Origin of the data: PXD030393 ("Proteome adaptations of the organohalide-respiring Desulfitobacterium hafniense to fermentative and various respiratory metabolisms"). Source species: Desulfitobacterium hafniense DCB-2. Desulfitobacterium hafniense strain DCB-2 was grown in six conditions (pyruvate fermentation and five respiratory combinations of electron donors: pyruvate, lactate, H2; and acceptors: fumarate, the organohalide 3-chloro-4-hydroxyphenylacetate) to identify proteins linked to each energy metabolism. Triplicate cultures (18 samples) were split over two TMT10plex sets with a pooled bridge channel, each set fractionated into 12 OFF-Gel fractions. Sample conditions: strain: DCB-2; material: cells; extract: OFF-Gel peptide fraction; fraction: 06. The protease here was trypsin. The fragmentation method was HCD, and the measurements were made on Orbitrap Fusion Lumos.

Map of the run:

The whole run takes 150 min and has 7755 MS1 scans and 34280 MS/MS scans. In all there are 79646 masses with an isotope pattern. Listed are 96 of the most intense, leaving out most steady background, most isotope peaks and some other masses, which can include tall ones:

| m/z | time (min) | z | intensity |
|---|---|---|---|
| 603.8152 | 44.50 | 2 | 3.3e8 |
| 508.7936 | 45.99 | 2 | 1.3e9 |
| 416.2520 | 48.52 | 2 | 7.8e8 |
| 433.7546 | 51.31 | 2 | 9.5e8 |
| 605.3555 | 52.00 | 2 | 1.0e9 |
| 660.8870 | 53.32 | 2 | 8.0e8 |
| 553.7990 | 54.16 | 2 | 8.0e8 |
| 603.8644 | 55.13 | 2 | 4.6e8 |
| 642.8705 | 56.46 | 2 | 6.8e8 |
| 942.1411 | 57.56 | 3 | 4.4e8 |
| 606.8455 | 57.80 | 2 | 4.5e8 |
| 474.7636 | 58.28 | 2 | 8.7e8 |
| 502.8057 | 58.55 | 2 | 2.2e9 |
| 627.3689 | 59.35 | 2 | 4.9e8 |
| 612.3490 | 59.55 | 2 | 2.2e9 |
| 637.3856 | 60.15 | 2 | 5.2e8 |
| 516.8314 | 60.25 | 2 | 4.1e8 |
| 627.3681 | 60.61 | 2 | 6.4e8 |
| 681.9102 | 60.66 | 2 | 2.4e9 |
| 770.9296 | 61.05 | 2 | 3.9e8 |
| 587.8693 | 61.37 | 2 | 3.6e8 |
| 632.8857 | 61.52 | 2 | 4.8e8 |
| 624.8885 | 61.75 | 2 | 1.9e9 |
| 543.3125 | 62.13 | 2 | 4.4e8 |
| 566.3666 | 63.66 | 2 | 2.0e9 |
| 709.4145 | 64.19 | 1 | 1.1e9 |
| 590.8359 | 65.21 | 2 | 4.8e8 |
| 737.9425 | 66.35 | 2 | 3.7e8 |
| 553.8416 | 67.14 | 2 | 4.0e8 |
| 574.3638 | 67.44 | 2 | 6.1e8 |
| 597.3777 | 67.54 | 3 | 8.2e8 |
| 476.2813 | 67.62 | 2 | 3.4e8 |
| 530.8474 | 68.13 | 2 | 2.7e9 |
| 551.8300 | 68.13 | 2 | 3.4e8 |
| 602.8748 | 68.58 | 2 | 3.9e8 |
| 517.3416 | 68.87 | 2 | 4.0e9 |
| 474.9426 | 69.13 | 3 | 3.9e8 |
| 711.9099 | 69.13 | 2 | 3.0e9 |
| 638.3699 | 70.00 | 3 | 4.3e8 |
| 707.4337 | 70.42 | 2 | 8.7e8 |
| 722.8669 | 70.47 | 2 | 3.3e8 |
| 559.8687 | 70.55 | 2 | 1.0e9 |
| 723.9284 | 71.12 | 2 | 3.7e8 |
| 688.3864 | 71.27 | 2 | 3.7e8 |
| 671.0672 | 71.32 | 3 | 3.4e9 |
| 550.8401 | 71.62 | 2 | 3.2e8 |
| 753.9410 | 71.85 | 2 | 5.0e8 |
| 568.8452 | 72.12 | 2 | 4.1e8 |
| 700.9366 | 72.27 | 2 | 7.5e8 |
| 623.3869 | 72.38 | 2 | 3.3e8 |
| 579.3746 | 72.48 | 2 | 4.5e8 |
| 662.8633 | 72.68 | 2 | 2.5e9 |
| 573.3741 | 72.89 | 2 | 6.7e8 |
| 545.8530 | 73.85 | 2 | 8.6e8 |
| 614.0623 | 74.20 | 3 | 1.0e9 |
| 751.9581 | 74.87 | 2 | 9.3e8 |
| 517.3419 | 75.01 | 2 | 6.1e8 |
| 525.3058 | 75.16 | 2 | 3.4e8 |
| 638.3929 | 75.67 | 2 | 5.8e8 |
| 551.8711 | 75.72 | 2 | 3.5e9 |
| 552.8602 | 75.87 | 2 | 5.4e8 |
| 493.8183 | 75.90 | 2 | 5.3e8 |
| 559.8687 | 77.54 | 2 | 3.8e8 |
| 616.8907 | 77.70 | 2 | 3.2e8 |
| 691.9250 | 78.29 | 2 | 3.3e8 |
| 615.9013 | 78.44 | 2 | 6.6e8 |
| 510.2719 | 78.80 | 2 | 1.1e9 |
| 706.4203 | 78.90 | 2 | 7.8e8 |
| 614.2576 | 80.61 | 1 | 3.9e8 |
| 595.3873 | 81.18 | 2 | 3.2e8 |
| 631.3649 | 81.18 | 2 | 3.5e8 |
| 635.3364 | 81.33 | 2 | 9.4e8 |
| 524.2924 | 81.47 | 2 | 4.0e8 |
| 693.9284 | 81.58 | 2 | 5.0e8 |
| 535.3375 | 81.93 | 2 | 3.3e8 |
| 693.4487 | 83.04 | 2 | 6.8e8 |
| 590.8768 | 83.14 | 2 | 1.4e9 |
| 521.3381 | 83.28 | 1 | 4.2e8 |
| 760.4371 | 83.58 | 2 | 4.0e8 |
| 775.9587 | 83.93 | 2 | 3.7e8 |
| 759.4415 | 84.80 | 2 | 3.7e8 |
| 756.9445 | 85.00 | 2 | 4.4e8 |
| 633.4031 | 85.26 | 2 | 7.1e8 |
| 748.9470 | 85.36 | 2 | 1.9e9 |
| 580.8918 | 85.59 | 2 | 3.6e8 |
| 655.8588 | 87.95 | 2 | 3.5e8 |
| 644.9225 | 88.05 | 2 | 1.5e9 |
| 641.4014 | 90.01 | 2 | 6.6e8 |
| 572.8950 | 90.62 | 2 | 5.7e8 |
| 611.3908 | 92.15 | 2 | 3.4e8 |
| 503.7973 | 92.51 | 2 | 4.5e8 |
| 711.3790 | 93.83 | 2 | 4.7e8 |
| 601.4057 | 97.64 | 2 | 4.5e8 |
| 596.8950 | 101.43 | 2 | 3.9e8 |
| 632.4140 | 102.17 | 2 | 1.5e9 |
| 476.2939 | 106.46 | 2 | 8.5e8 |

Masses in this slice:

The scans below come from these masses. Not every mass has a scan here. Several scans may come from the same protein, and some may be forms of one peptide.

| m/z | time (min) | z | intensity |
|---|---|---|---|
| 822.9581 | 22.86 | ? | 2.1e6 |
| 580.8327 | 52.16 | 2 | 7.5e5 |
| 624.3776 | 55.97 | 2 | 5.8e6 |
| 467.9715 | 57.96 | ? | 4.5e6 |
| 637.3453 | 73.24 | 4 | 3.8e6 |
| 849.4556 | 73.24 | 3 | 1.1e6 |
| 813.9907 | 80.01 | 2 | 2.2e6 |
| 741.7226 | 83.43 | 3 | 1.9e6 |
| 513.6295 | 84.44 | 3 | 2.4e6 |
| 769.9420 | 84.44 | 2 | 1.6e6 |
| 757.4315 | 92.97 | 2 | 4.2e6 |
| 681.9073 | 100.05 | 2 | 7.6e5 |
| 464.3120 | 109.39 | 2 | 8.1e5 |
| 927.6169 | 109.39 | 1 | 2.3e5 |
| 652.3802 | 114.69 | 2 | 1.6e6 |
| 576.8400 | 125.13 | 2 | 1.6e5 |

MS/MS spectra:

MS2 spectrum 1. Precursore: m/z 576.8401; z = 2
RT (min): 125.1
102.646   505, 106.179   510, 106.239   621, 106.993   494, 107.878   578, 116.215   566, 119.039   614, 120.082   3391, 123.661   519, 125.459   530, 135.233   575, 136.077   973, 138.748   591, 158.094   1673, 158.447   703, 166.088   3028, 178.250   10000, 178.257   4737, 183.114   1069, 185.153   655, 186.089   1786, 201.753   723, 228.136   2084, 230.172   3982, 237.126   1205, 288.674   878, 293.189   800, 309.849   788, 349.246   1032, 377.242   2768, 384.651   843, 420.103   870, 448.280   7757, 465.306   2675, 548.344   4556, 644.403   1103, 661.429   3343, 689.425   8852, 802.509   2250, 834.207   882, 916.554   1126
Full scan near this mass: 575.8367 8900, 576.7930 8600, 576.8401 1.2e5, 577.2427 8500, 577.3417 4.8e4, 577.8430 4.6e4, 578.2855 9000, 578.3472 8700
Matched peaks:
| m/z | ion |
|---|---|
| 166.088 | y1 |
| 237.126 | y2 |
| 377.242 | b1 |
| 448.280 | b2 |
| 689.425 | b4 |
| 802.509 | b5 |
| 916.554 | b6 |
| 349.246 | a1 |
| 548.344 | a3 |
| 661.429 | a4 |
| 158.094 | internal-NA-CO |
| 186.089 | internal-NA |
| 228.136 | internal-LN |
| 120.082 | imm F |
| 230.172 | tag ion |
Best hit: [TMT6plex]-FAQILNAF, probability 99%
Source protein: 4Fe-4S ferredoxin (Dhaf_0249, B8G0P8)

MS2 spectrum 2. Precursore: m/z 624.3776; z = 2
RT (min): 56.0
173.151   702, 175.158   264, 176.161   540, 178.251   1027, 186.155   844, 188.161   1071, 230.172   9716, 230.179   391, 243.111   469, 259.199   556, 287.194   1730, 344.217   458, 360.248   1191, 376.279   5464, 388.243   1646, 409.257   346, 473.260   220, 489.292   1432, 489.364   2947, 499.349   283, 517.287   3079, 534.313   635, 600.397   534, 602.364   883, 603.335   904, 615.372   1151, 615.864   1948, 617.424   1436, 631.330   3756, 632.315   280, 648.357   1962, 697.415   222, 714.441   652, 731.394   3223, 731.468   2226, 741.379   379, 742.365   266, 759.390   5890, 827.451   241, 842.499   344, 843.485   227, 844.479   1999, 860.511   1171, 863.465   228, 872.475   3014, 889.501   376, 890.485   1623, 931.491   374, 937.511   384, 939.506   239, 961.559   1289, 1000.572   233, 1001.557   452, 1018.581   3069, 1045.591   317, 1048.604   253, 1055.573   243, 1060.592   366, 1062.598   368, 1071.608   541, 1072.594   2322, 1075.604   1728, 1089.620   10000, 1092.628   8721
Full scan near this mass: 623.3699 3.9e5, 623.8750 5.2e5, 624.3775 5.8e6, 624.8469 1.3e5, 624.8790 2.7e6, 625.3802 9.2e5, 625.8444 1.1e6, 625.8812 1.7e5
Matched peaks:
| m/z | ion |
|---|---|
| 376.279 | y1 |
| 489.364 | y2 |
| 617.424 | y3 |
| 731.468 | y4 |
| 860.511 | y5 |
| 961.559 | y6 |
| 287.194 | b1 |
| 388.243 | b2 |
| 517.287 | b3 |
| 631.330 | b4 |
| 759.390 | b5 |
| 872.475 | b6 |
| 600.397 | y3-NH3 |
| 714.441 | y4-NH3 |
| 842.499 | y5-H2O |
| 843.485 | y5-NH3 |
| 741.379 | b5-H2O |
| 742.365 | b5-NH3 |
| 259.199 | a1 |
| 360.248 | a2 |
| 489.292 | a3 |
| 603.335 | a4 |
| 731.394 | a5 |
| 844.479 | a6 |
| 615.372 | p-H2O²⁺ |
| 615.864 | p-NH3²⁺ |
| 243.111 | internal-NQ |
| 230.172 | tag ion |
Best hit: [TMT6plex]-GTENQLK[TMT6plex], probability 99%
Source protein: 4Fe-4S ferredoxin (Dhaf_0249, B8G0P8)

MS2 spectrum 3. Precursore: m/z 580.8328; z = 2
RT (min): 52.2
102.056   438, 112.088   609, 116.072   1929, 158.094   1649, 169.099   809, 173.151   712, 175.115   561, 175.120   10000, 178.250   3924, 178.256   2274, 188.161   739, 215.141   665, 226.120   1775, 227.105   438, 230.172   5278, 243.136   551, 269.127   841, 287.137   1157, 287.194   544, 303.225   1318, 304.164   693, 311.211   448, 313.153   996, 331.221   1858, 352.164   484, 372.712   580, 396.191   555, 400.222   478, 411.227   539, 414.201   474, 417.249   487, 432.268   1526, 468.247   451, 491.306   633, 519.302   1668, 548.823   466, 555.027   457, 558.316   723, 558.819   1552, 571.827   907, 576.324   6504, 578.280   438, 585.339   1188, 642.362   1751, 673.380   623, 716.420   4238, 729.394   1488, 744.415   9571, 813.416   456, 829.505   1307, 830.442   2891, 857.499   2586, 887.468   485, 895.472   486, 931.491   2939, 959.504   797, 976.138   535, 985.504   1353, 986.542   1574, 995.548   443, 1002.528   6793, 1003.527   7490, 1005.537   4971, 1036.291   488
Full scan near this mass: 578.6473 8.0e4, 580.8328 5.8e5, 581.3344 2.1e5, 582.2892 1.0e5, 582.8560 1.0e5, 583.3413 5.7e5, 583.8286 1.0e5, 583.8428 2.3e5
Matched peaks:
| m/z | ion |
|---|---|
| 175.120 | y1 |
| 304.164 | y2 |
| 417.249 | y3 |
| 585.339 | y5 |
| 642.362 | y6 |
| 729.394 | y7 |
| 830.442 | y8 |
| 331.221 | b1 |
| 432.268 | b2 |
| 519.302 | b3 |
| 576.324 | b4 |
| 673.380 | b5 |
| 744.415 | b6 |
| 857.499 | b7 |
| 986.542 | b8 |
| 158.094 | y1-NH3 |
| 287.137 | y2-NH3 |
| 400.222 | y3-NH3 |
| 813.416 | y8-NH3 |
| 558.316 | b4-H2O |
| 303.225 | a1 |
| 491.306 | a3 |
| 716.420 | a6 |
| 829.505 | a7 |
| 571.827 | p-H2O²⁺ |
| 169.099 | internal-PA |
| 215.141 | internal-IE-CO |
| 226.120 | internal-GPA |
| 243.136 | internal-IE |
| 313.153 | internal-SGPA |
| 411.227 | internal-PAIE |
| 102.056 | imm E |
| 112.088 | imm R-NH3 |
| 230.172 | tag ion |
Best hit: [TMT6plex]-TTSGPAIER, probability 99%
Source protein: Holliday junction branch migration complex subunit RuvB (ruvB, B8FQV5)

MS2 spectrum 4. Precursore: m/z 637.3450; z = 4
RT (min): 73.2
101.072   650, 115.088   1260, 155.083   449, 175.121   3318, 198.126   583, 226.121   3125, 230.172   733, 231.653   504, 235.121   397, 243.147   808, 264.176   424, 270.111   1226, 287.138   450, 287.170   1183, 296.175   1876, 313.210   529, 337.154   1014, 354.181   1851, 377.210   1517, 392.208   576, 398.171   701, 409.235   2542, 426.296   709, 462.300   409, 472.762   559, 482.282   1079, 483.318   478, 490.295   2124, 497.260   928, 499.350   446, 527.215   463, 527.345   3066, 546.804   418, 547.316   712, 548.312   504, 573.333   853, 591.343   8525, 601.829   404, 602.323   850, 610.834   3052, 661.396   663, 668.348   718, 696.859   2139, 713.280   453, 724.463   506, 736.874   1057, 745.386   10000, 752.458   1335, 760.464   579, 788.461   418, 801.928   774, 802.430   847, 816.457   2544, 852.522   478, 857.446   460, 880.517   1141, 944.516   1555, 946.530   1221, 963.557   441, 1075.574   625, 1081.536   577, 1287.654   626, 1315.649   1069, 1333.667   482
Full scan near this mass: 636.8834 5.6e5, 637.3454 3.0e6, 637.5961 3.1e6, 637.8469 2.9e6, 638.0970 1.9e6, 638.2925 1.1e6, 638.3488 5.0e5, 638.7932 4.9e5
Matched peaks:
| m/z | ion |
|---|---|
| 175.121 | y1 |
| 409.235 | y3 |
| 963.557 | y8 |
| 482.282 | y8²⁺ |
| 546.804 | y9²⁺ |
| 610.834 | y10²⁺ |
| 668.348 | y11²⁺ |
| 696.859 | y12²⁺ |
| 745.386 | y13²⁺ |
| 497.260 | y13³⁺ |
| 801.928 | y14²⁺ |
| 377.210 | b1 |
| 490.295 | b2 |
| 591.343 | b3 |
| 816.457 | b5 |
| 944.516 | b6 |
| 392.208 | y3-NH3 |
| 548.312 | y4-NH3 |
| 661.396 | y5-NH3 |
| 760.464 | y6-NH3 |
| 946.530 | y8-NH3 |
| 1075.574 | y9-NH3 |
| 601.829 | y10-H2O²⁺ |
| 602.323 | y10-NH3²⁺ |
| 736.874 | y13-NH3²⁺ |
| 857.446 | y15-NH3²⁺ |
| 426.296 | b2-CH4SO |
| 527.345 | b3-CH4SO |
| 573.333 | b3-H2O |
| 752.458 | b5-CH4SO |
| 880.517 | b6-CH4SO |
| 462.300 | a2 |
| 788.461 | a5 |
| 155.083 | internal-PG |
| 198.126 | internal-PQ-CO |
| 226.121 | internal-PQ |
| 235.121 | internal-PH |
| 270.111 | internal-PGD |
| 354.181 | internal-PQQ |
| 398.171 | internal-PGDQ |
| 527.215 | internal-PGDQE |
| 101.072 | imm Q |
| 230.172 | tag ion |
| 802.430 | y14²⁺+i |
Best hit: [TMT6plex]-M[Oxidation]ITPQQLPGDQEGEVLRPHR, probability 99%
Source protein: Holliday junction branch migration complex subunit RuvB (ruvB, B8FQV5)

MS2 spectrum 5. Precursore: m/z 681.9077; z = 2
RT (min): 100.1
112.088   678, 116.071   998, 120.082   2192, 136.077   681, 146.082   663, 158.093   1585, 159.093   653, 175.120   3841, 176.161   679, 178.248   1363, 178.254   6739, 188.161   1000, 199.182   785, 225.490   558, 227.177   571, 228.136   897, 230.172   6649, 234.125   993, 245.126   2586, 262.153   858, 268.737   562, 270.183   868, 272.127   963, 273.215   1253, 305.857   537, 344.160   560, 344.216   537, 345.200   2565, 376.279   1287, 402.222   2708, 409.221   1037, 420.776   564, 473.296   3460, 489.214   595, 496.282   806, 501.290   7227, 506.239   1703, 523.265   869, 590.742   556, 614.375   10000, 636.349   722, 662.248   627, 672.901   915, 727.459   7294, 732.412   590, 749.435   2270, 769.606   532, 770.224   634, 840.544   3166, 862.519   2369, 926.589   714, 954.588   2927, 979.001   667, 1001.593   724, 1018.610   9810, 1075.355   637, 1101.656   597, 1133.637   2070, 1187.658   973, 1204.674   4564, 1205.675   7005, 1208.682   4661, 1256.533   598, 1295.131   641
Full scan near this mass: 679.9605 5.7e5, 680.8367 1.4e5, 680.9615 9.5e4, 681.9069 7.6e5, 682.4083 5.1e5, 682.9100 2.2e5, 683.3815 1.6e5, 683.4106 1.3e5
Matched peaks:
| m/z | ion |
|---|---|
| 175.120 | y1 |
| 262.153 | y2 |
| 409.221 | y3 |
| 523.265 | y4 |
| 636.349 | y5 |
| 749.435 | y6 |
| 862.519 | y7 |
| 1018.610 | y9 |
| 345.200 | b1 |
| 402.222 | b2 |
| 501.290 | b3 |
| 614.375 | b4 |
| 727.459 | b5 |
| 840.544 | b6 |
| 954.588 | b7 |
| 1101.656 | b8 |
| 158.093 | y1-NH3 |
| 245.126 | y2-NH3 |
| 506.239 | y4-NH3 |
| 732.412 | y6-NH3 |
| 1001.593 | y9-NH3 |
| 473.296 | a3 |
| 926.589 | a7 |
| 672.901 | p-H2O²⁺ |
| 199.182 | internal-II-CO |
| 227.177 | internal-II |
| 228.136 | internal-LN |
| 270.183 | internal-GVI |
| 112.088 | imm R-NH3 |
| 120.082 | imm F |
| 230.172 | tag ion |
Best hit: [TMT6plex]-DGVIILNFSR, probability 99%
Source protein: D-3-phosphoglycerate dehydrogenase (Dhaf_4578, B8FWT1)

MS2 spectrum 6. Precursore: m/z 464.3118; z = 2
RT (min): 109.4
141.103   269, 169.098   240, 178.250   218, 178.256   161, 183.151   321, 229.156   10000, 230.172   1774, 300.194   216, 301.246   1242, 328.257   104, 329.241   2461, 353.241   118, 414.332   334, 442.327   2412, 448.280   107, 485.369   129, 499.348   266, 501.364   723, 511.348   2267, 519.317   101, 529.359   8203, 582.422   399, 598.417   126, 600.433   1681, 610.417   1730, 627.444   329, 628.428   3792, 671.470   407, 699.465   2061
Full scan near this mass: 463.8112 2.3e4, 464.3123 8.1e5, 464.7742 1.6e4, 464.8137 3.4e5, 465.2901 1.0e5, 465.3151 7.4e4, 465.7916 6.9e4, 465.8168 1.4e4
Matched peaks:
| m/z | ion |
|---|---|
| 229.156 | y2 |
| 300.194 | y3 |
| 329.241 | b1 |
| 442.327 | b2 |
| 529.359 | b3 |
| 628.428 | b4 |
| 699.465 | b5 |
| 511.348 | b3-H2O |
| 610.417 | b4-H2O |
| 301.246 | a1 |
| 414.332 | a2 |
| 501.364 | a3 |
| 600.433 | a4 |
| 671.470 | a5 |
| 141.103 | internal-AP-CO |
| 169.098 | internal-AP |
| 230.172 | tag ion |
Best hit: [TMT6plex]-VLSVAPL, probability 95%
Source protein: Ribose-phosphate pyrophosphokinase (prs, B8FY56)

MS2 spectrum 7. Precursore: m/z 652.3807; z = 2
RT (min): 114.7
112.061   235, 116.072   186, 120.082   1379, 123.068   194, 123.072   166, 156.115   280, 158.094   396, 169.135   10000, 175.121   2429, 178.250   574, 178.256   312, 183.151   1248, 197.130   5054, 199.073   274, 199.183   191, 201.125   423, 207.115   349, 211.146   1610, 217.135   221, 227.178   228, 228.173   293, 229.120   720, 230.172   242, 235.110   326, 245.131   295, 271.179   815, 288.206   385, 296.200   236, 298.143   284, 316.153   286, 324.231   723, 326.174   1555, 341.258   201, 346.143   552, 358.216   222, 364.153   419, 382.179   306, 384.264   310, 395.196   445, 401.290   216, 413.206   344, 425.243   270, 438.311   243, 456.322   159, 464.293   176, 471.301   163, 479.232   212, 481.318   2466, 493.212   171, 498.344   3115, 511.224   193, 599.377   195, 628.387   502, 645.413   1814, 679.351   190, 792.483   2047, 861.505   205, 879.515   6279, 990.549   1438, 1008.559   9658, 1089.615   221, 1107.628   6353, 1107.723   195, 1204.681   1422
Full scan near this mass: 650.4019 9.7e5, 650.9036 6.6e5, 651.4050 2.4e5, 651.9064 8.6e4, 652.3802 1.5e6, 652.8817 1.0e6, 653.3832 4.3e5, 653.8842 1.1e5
Matched peaks:
| m/z | ion |
|---|---|
| 175.121 | y1 |
| 288.206 | y2 |
| 401.290 | y3 |
| 498.344 | y4 |
| 645.413 | y5 |
| 792.483 | y6 |
| 879.515 | y7 |
| 1008.559 | y8 |
| 1107.628 | y9 |
| 1204.681 | y10 |
| 197.130 | b2 |
| 296.200 | b3 |
| 425.243 | b4 |
| 158.094 | y1-NH3 |
| 271.179 | y2-NH3 |
| 384.264 | y3-NH3 |
| 481.318 | y4-NH3 |
| 628.387 | y5-NH3 |
| 861.505 | y7-H2O |
| 990.549 | y8-H2O |
| 1089.615 | y9-H2O |
| 169.135 | a2 |
| 183.151 | internal-PL-CO |
| 199.183 | internal-LL-CO |
| 201.125 | internal-VE-CO |
| 207.115 | internal-SF-CO |
| 211.146 | internal-PL |
| 217.135 | internal-FP-CO |
| 227.178 | internal-LL |
| 229.120 | internal-VE |
| 235.110 | internal-SF |
| 245.131 | internal-FP |
| 298.143 | internal-VES-H2O |
| 316.153 | internal-VES |
| 324.231 | internal-PLL |
| 326.174 | internal-PVE |
| 346.143 | internal-ESF-H2O |
| 358.216 | internal-FPL |
| 364.153 | internal-ESF |
| 382.179 | internal-SFF |
| 413.206 | internal-PVES |
| 471.301 | internal-FPLL |
| 479.232 | internal-SFFP |
| 511.224 | internal-ESFF |
| 120.082 | imm F |
Best hit: VPVESFFPLLR, probability 99%
Source protein: 4Fe-4S ferredoxin (Dhaf_0249, B8G0P8)

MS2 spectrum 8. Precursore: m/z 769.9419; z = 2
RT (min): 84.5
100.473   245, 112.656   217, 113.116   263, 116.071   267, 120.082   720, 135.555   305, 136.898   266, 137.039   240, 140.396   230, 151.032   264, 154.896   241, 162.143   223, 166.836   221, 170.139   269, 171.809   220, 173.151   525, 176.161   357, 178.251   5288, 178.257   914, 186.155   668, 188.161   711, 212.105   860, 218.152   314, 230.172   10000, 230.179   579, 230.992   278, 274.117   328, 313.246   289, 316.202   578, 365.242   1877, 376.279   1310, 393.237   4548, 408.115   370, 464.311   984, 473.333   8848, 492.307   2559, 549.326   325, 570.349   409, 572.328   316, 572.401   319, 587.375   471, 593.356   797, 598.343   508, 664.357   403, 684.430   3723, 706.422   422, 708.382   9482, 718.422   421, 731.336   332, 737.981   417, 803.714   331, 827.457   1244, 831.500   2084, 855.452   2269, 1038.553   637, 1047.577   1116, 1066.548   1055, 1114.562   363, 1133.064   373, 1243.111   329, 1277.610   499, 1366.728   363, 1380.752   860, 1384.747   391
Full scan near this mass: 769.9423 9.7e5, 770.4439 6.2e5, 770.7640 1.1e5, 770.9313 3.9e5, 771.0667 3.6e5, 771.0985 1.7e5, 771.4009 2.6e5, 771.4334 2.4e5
Matched peaks:
| m/z | ion |
|---|---|
| 376.279 | y1 |
| 473.333 | y2 |
| 587.375 | y3 |
| 684.430 | y4 |
| 831.500 | y5 |
| 1047.577 | y7 |
| 393.237 | b1 |
| 492.307 | b2 |
| 593.356 | b3 |
| 708.382 | b4 |
| 855.452 | b5 |
| 1066.548 | b7 |
| 570.349 | y3-NH3 |
| 365.242 | a1 |
| 464.311 | a2 |
| 827.457 | a5 |
| 1038.553 | a7 |
| 212.105 | internal-PN |
| 120.082 | imm F |
| 230.172 | tag ion |
Best hit: [TMT6plex]-YVTDFPNPK[TMT6plex], probability 99%
Source protein: D-3-phosphoglycerate dehydrogenase (Dhaf_4578, B8FWT1)

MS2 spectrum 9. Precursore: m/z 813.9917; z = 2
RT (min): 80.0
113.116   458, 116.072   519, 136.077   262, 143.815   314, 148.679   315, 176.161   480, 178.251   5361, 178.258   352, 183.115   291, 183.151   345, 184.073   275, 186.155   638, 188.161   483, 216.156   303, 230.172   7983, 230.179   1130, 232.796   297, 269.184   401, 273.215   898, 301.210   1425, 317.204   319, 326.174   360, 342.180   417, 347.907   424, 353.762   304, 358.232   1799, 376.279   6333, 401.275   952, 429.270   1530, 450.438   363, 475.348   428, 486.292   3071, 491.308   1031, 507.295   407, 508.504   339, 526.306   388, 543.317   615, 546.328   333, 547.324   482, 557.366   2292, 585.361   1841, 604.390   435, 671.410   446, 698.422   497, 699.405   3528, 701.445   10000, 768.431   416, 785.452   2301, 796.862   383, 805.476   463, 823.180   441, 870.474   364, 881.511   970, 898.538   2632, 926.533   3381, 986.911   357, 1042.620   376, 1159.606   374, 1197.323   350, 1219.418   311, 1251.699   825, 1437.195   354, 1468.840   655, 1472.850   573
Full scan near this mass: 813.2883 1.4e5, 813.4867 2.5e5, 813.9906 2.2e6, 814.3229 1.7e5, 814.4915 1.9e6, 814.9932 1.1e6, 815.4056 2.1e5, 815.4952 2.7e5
Matched peaks:
| m/z | ion |
|---|---|
| 376.279 | y1 |
| 491.308 | y2 |
| 604.390 | y3 |
| 701.445 | y4 |
| 1042.620 | y7 |
| 301.210 | b1 |
| 358.232 | b2 |
| 429.270 | b3 |
| 486.292 | b4 |
| 585.361 | b5 |
| 699.405 | b6 |
| 926.533 | b8 |
| 1251.699 | b11 |
| 273.215 | a1 |
| 401.275 | a3 |
| 557.366 | a5 |
| 671.410 | a6 |
| 898.538 | a8 |
| 805.476 | p-NH3²⁺ |
| 326.174 | internal-PLD |
| 342.180 | internal-NNI |
| 230.172 | tag ion |
Best hit: [TMT6plex]-AGAGVNNIPLDK[TMT6plex], probability 99%
Source protein: D-3-phosphoglycerate dehydrogenase (Dhaf_4578, B8FWT1)

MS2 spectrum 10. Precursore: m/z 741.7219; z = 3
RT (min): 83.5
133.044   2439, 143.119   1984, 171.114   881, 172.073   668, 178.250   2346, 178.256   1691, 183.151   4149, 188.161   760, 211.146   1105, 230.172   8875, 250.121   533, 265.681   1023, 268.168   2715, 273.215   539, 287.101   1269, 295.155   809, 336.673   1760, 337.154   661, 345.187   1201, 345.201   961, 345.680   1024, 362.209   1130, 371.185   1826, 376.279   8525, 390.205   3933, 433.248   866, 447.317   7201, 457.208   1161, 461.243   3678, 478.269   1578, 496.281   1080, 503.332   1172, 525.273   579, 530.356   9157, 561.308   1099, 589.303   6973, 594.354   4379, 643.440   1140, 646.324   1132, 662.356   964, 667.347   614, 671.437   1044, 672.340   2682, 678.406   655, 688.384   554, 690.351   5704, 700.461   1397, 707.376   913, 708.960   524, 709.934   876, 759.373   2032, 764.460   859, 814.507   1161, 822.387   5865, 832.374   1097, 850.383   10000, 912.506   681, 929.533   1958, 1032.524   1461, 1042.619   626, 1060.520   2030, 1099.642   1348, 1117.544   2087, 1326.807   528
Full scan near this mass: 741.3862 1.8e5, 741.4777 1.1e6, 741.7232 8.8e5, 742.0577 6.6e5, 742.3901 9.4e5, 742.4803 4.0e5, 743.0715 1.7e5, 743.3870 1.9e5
Matched peaks:
| m/z | ion |
|---|---|
| 376.279 | y1 |
| 447.317 | y2 |
| 594.354 | y3 |
| 764.460 | y5 |
| 390.205 | b1 |
| 461.243 | b2 |
| 589.303 | b3 |
| 690.351 | b4 |
| 850.383 | b5 |
| 1060.520 | b7 |
| 1117.544 | b8 |
| 530.356 | y3-CH4SO |
| 643.440 | y4-CH4SO |
| 700.461 | y5-CH4SO |
| 814.507 | y6-CH4SO |
| 929.533 | y7-CH4SO |
| 1042.619 | y8-CH4SO |
| 1099.642 | y9-CH4SO |
| 672.340 | b4-H2O |
| 832.374 | b5-H2O |
| 362.209 | a1 |
| 433.248 | a2 |
| 561.308 | a3 |
| 662.356 | a4 |
| 822.387 | a5 |
| 1032.524 | a7 |
| 143.119 | internal-LG-CO |
| 171.114 | internal-LG |
| 172.073 | internal-NG |
| 183.151 | internal-PL-CO |
| 211.146 | internal-PL |
| 268.168 | internal-PLG |
| 287.101 | internal-DNG |
| 496.281 | internal-PLGLD |
| 133.044 | imm C(cam) |
| 230.172 | tag ion |
Best hit: [TMT6plex]-C[Carbamidomethyl]AQTC[Carbamidomethyl]PLGLDNGIM[Oxidation]AK[TMT6plex], probability 99%
Source protein: 4Fe-4S ferredoxin (Dhaf_0249, B8G0P8)

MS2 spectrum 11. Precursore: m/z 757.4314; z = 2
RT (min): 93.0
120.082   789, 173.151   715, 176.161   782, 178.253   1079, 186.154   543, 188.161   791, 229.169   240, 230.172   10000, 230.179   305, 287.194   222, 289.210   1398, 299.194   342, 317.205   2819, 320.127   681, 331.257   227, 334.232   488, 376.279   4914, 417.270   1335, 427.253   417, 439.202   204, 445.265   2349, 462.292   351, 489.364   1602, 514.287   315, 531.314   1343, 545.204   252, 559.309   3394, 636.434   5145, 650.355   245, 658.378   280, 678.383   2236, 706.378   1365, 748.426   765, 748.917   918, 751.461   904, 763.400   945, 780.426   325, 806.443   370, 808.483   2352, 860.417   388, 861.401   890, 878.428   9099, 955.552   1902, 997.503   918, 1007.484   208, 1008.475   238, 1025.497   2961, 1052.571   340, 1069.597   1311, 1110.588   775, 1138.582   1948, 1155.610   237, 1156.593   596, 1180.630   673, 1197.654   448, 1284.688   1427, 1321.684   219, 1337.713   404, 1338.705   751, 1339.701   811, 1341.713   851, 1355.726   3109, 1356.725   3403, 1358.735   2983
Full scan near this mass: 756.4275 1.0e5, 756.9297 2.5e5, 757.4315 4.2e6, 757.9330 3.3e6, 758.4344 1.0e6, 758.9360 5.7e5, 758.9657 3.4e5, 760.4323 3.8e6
Matched peaks:
| m/z | ion |
|---|---|
| 376.279 | y1 |
| 489.364 | y2 |
| 636.434 | y3 |
| 751.461 | y4 |
| 808.483 | y5 |
| 955.552 | y6 |
| 1069.597 | y7 |
| 1197.654 | y8 |
| 317.205 | b1 |
| 445.265 | b2 |
| 559.309 | b3 |
| 706.378 | b4 |
| 763.400 | b5 |
| 878.428 | b6 |
| 1025.497 | b7 |
| 1138.582 | b8 |
| 1052.571 | y7-NH3 |
| 1180.630 | y8-NH3 |
| 427.253 | b2-H2O |
| 860.417 | b6-H2O |
| 861.401 | b6-NH3 |
| 1007.484 | b7-H2O |
| 1008.475 | b7-NH3 |
| 289.210 | a1 |
| 417.270 | a2 |
| 531.314 | a3 |
| 678.383 | a4 |
| 997.503 | a7 |
| 1110.588 | a8 |
| 748.426 | p-H2O²⁺ |
| 748.917 | p-NH3²⁺ |
| 320.127 | internal-FGD |
| 120.082 | imm F |
| 230.172 | tag ion |
Best hit: [TMT6plex]-SQNFGDFLK[TMT6plex], probability 99%
Source protein: 4Fe-4S ferredoxin (Dhaf_0249, B8G0P8)

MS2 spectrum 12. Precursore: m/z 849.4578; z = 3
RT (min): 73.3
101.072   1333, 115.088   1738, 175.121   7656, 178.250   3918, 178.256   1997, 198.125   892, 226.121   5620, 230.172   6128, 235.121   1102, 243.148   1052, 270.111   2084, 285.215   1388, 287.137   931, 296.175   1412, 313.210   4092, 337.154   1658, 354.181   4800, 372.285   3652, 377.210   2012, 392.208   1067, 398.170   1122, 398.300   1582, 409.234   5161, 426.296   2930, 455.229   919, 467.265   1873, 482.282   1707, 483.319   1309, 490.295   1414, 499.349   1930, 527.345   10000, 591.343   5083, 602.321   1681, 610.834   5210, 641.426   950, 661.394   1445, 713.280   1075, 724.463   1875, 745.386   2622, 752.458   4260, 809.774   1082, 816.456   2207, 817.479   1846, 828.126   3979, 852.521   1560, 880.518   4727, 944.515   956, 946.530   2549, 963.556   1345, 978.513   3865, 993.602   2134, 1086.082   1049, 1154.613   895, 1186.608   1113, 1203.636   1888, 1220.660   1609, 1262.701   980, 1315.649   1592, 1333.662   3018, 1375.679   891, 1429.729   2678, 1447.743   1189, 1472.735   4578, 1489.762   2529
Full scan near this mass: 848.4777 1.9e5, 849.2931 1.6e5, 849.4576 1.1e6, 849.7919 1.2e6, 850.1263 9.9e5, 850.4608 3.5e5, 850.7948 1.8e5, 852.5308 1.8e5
The same neutral mass as scan 4, in a different charge state and at about the same time. Shared peaks include that scan's b5, b6, y1, y3, y8, y8²⁺, y10²⁺ and y13²⁺.
Matched peaks:
| m/z | ion |
|---|---|
| 175.121 | y1 |
| 409.234 | y3 |
| 963.556 | y8 |
| 482.282 | y8²⁺ |
| 1220.660 | y10 |
| 610.834 | y10²⁺ |
| 1489.762 | y13 |
| 745.386 | y13²⁺ |
| 978.513 | y17²⁺ |
| 377.210 | b1 |
| 490.295 | b2 |
| 591.343 | b3 |
| 816.456 | b5 |
| 944.515 | b6 |
| 392.208 | y3-NH3 |
| 661.394 | y5-NH3 |
| 946.530 | y8-NH3 |
| 1203.636 | y10-NH3 |
| 602.321 | y10-NH3²⁺ |
| 1375.679 | y12-NH3 |
| 1472.735 | y13-NH3 |
| 426.296 | b2-CH4SO |
| 527.345 | b3-CH4SO |
| 752.458 | b5-CH4SO |
| 880.518 | b6-CH4SO |
| 993.602 | b7-CH4SO |
| 1262.701 | b10-CH4SO |
| 828.126 | p-CH4SO³⁺ |
| 270.111 | internal-PGD |
| 354.181 | internal-PQQ |
| 398.170 | internal-PGDQ |
| 455.229 | internal-TPQQ |
| 467.265 | internal-PQQL |
| 101.072 | imm Q |
| 230.172 | tag ion |
Best hit: [TMT6plex]-M[Oxidation]ITPQQLPGDQEGEVLRPHR, probability 99%
Source protein: Holliday junction branch migration complex subunit RuvB (ruvB, B8FQV5)

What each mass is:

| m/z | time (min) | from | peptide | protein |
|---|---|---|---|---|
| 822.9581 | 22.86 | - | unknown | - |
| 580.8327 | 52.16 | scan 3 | [TMT6plex]-TTSGPAIER | ruvB |
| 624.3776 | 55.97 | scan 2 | [TMT6plex]-GTENQLK[TMT6plex] | 4Fe-4S ferredoxin (B8G0P8) |
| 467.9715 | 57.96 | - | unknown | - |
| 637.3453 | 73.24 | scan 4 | [TMT6plex]-M[Oxidation]ITPQQLPGDQEGEVLRPHR | ruvB |
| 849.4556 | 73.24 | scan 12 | [TMT6plex]-M[Oxidation]ITPQQLPGDQEGEVLRPHR | ruvB |
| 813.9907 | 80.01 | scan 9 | [TMT6plex]-AGAGVNNIPLDK[TMT6plex] | D-3-phosphoglycerate dehydrogenase (B8FWT1) |
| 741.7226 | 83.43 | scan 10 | [TMT6plex]-C[Carbamidomethyl]AQTC[Carbamidomethyl]PLGLDNGIM[Oxidation]AK[TMT6plex] | 4Fe-4S ferredoxin (B8G0P8) |
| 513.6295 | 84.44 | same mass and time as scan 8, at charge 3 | [TMT6plex]-YVTDFPNPK[TMT6plex] | D-3-phosphoglycerate dehydrogenase (B8FWT1) |
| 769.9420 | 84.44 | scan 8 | [TMT6plex]-YVTDFPNPK[TMT6plex] | D-3-phosphoglycerate dehydrogenase (B8FWT1) |
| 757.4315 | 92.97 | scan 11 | [TMT6plex]-SQNFGDFLK[TMT6plex] | 4Fe-4S ferredoxin (B8G0P8) |
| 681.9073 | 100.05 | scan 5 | [TMT6plex]-DGVIILNFSR | D-3-phosphoglycerate dehydrogenase (B8FWT1) |
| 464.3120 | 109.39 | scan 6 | [TMT6plex]-VLSVAPL | prs |
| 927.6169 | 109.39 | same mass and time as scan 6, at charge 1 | [TMT6plex]-VLSVAPL | prs |
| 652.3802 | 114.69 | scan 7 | VPVESFFPLLR | 4Fe-4S ferredoxin (B8G0P8) |
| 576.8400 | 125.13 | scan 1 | [TMT6plex]-FAQILNAF | 4Fe-4S ferredoxin (B8G0P8) |

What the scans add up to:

- Scans 1, 2, 7, 10 and 11: 5 peptides of 4Fe-4S ferredoxin (Dhaf_0249, B8G0P8). These scans cover residues 184-199, 220-226, 366-376, 448-456 and 464-471 of its 537 residues.
- Scans 3, 4 and 12: 2 peptides of Holliday junction branch migration complex subunit RuvB (ruvB, B8FQV5). These scans cover residues 5-24 and 82-90 of its 348 residues.
- Scans 5, 8 and 9: 3 peptides of D-3-phosphoglycerate dehydrogenase (Dhaf_4578, B8FWT1). These scans cover residues 56-67, 220-229 and 250-258 of its 387 residues.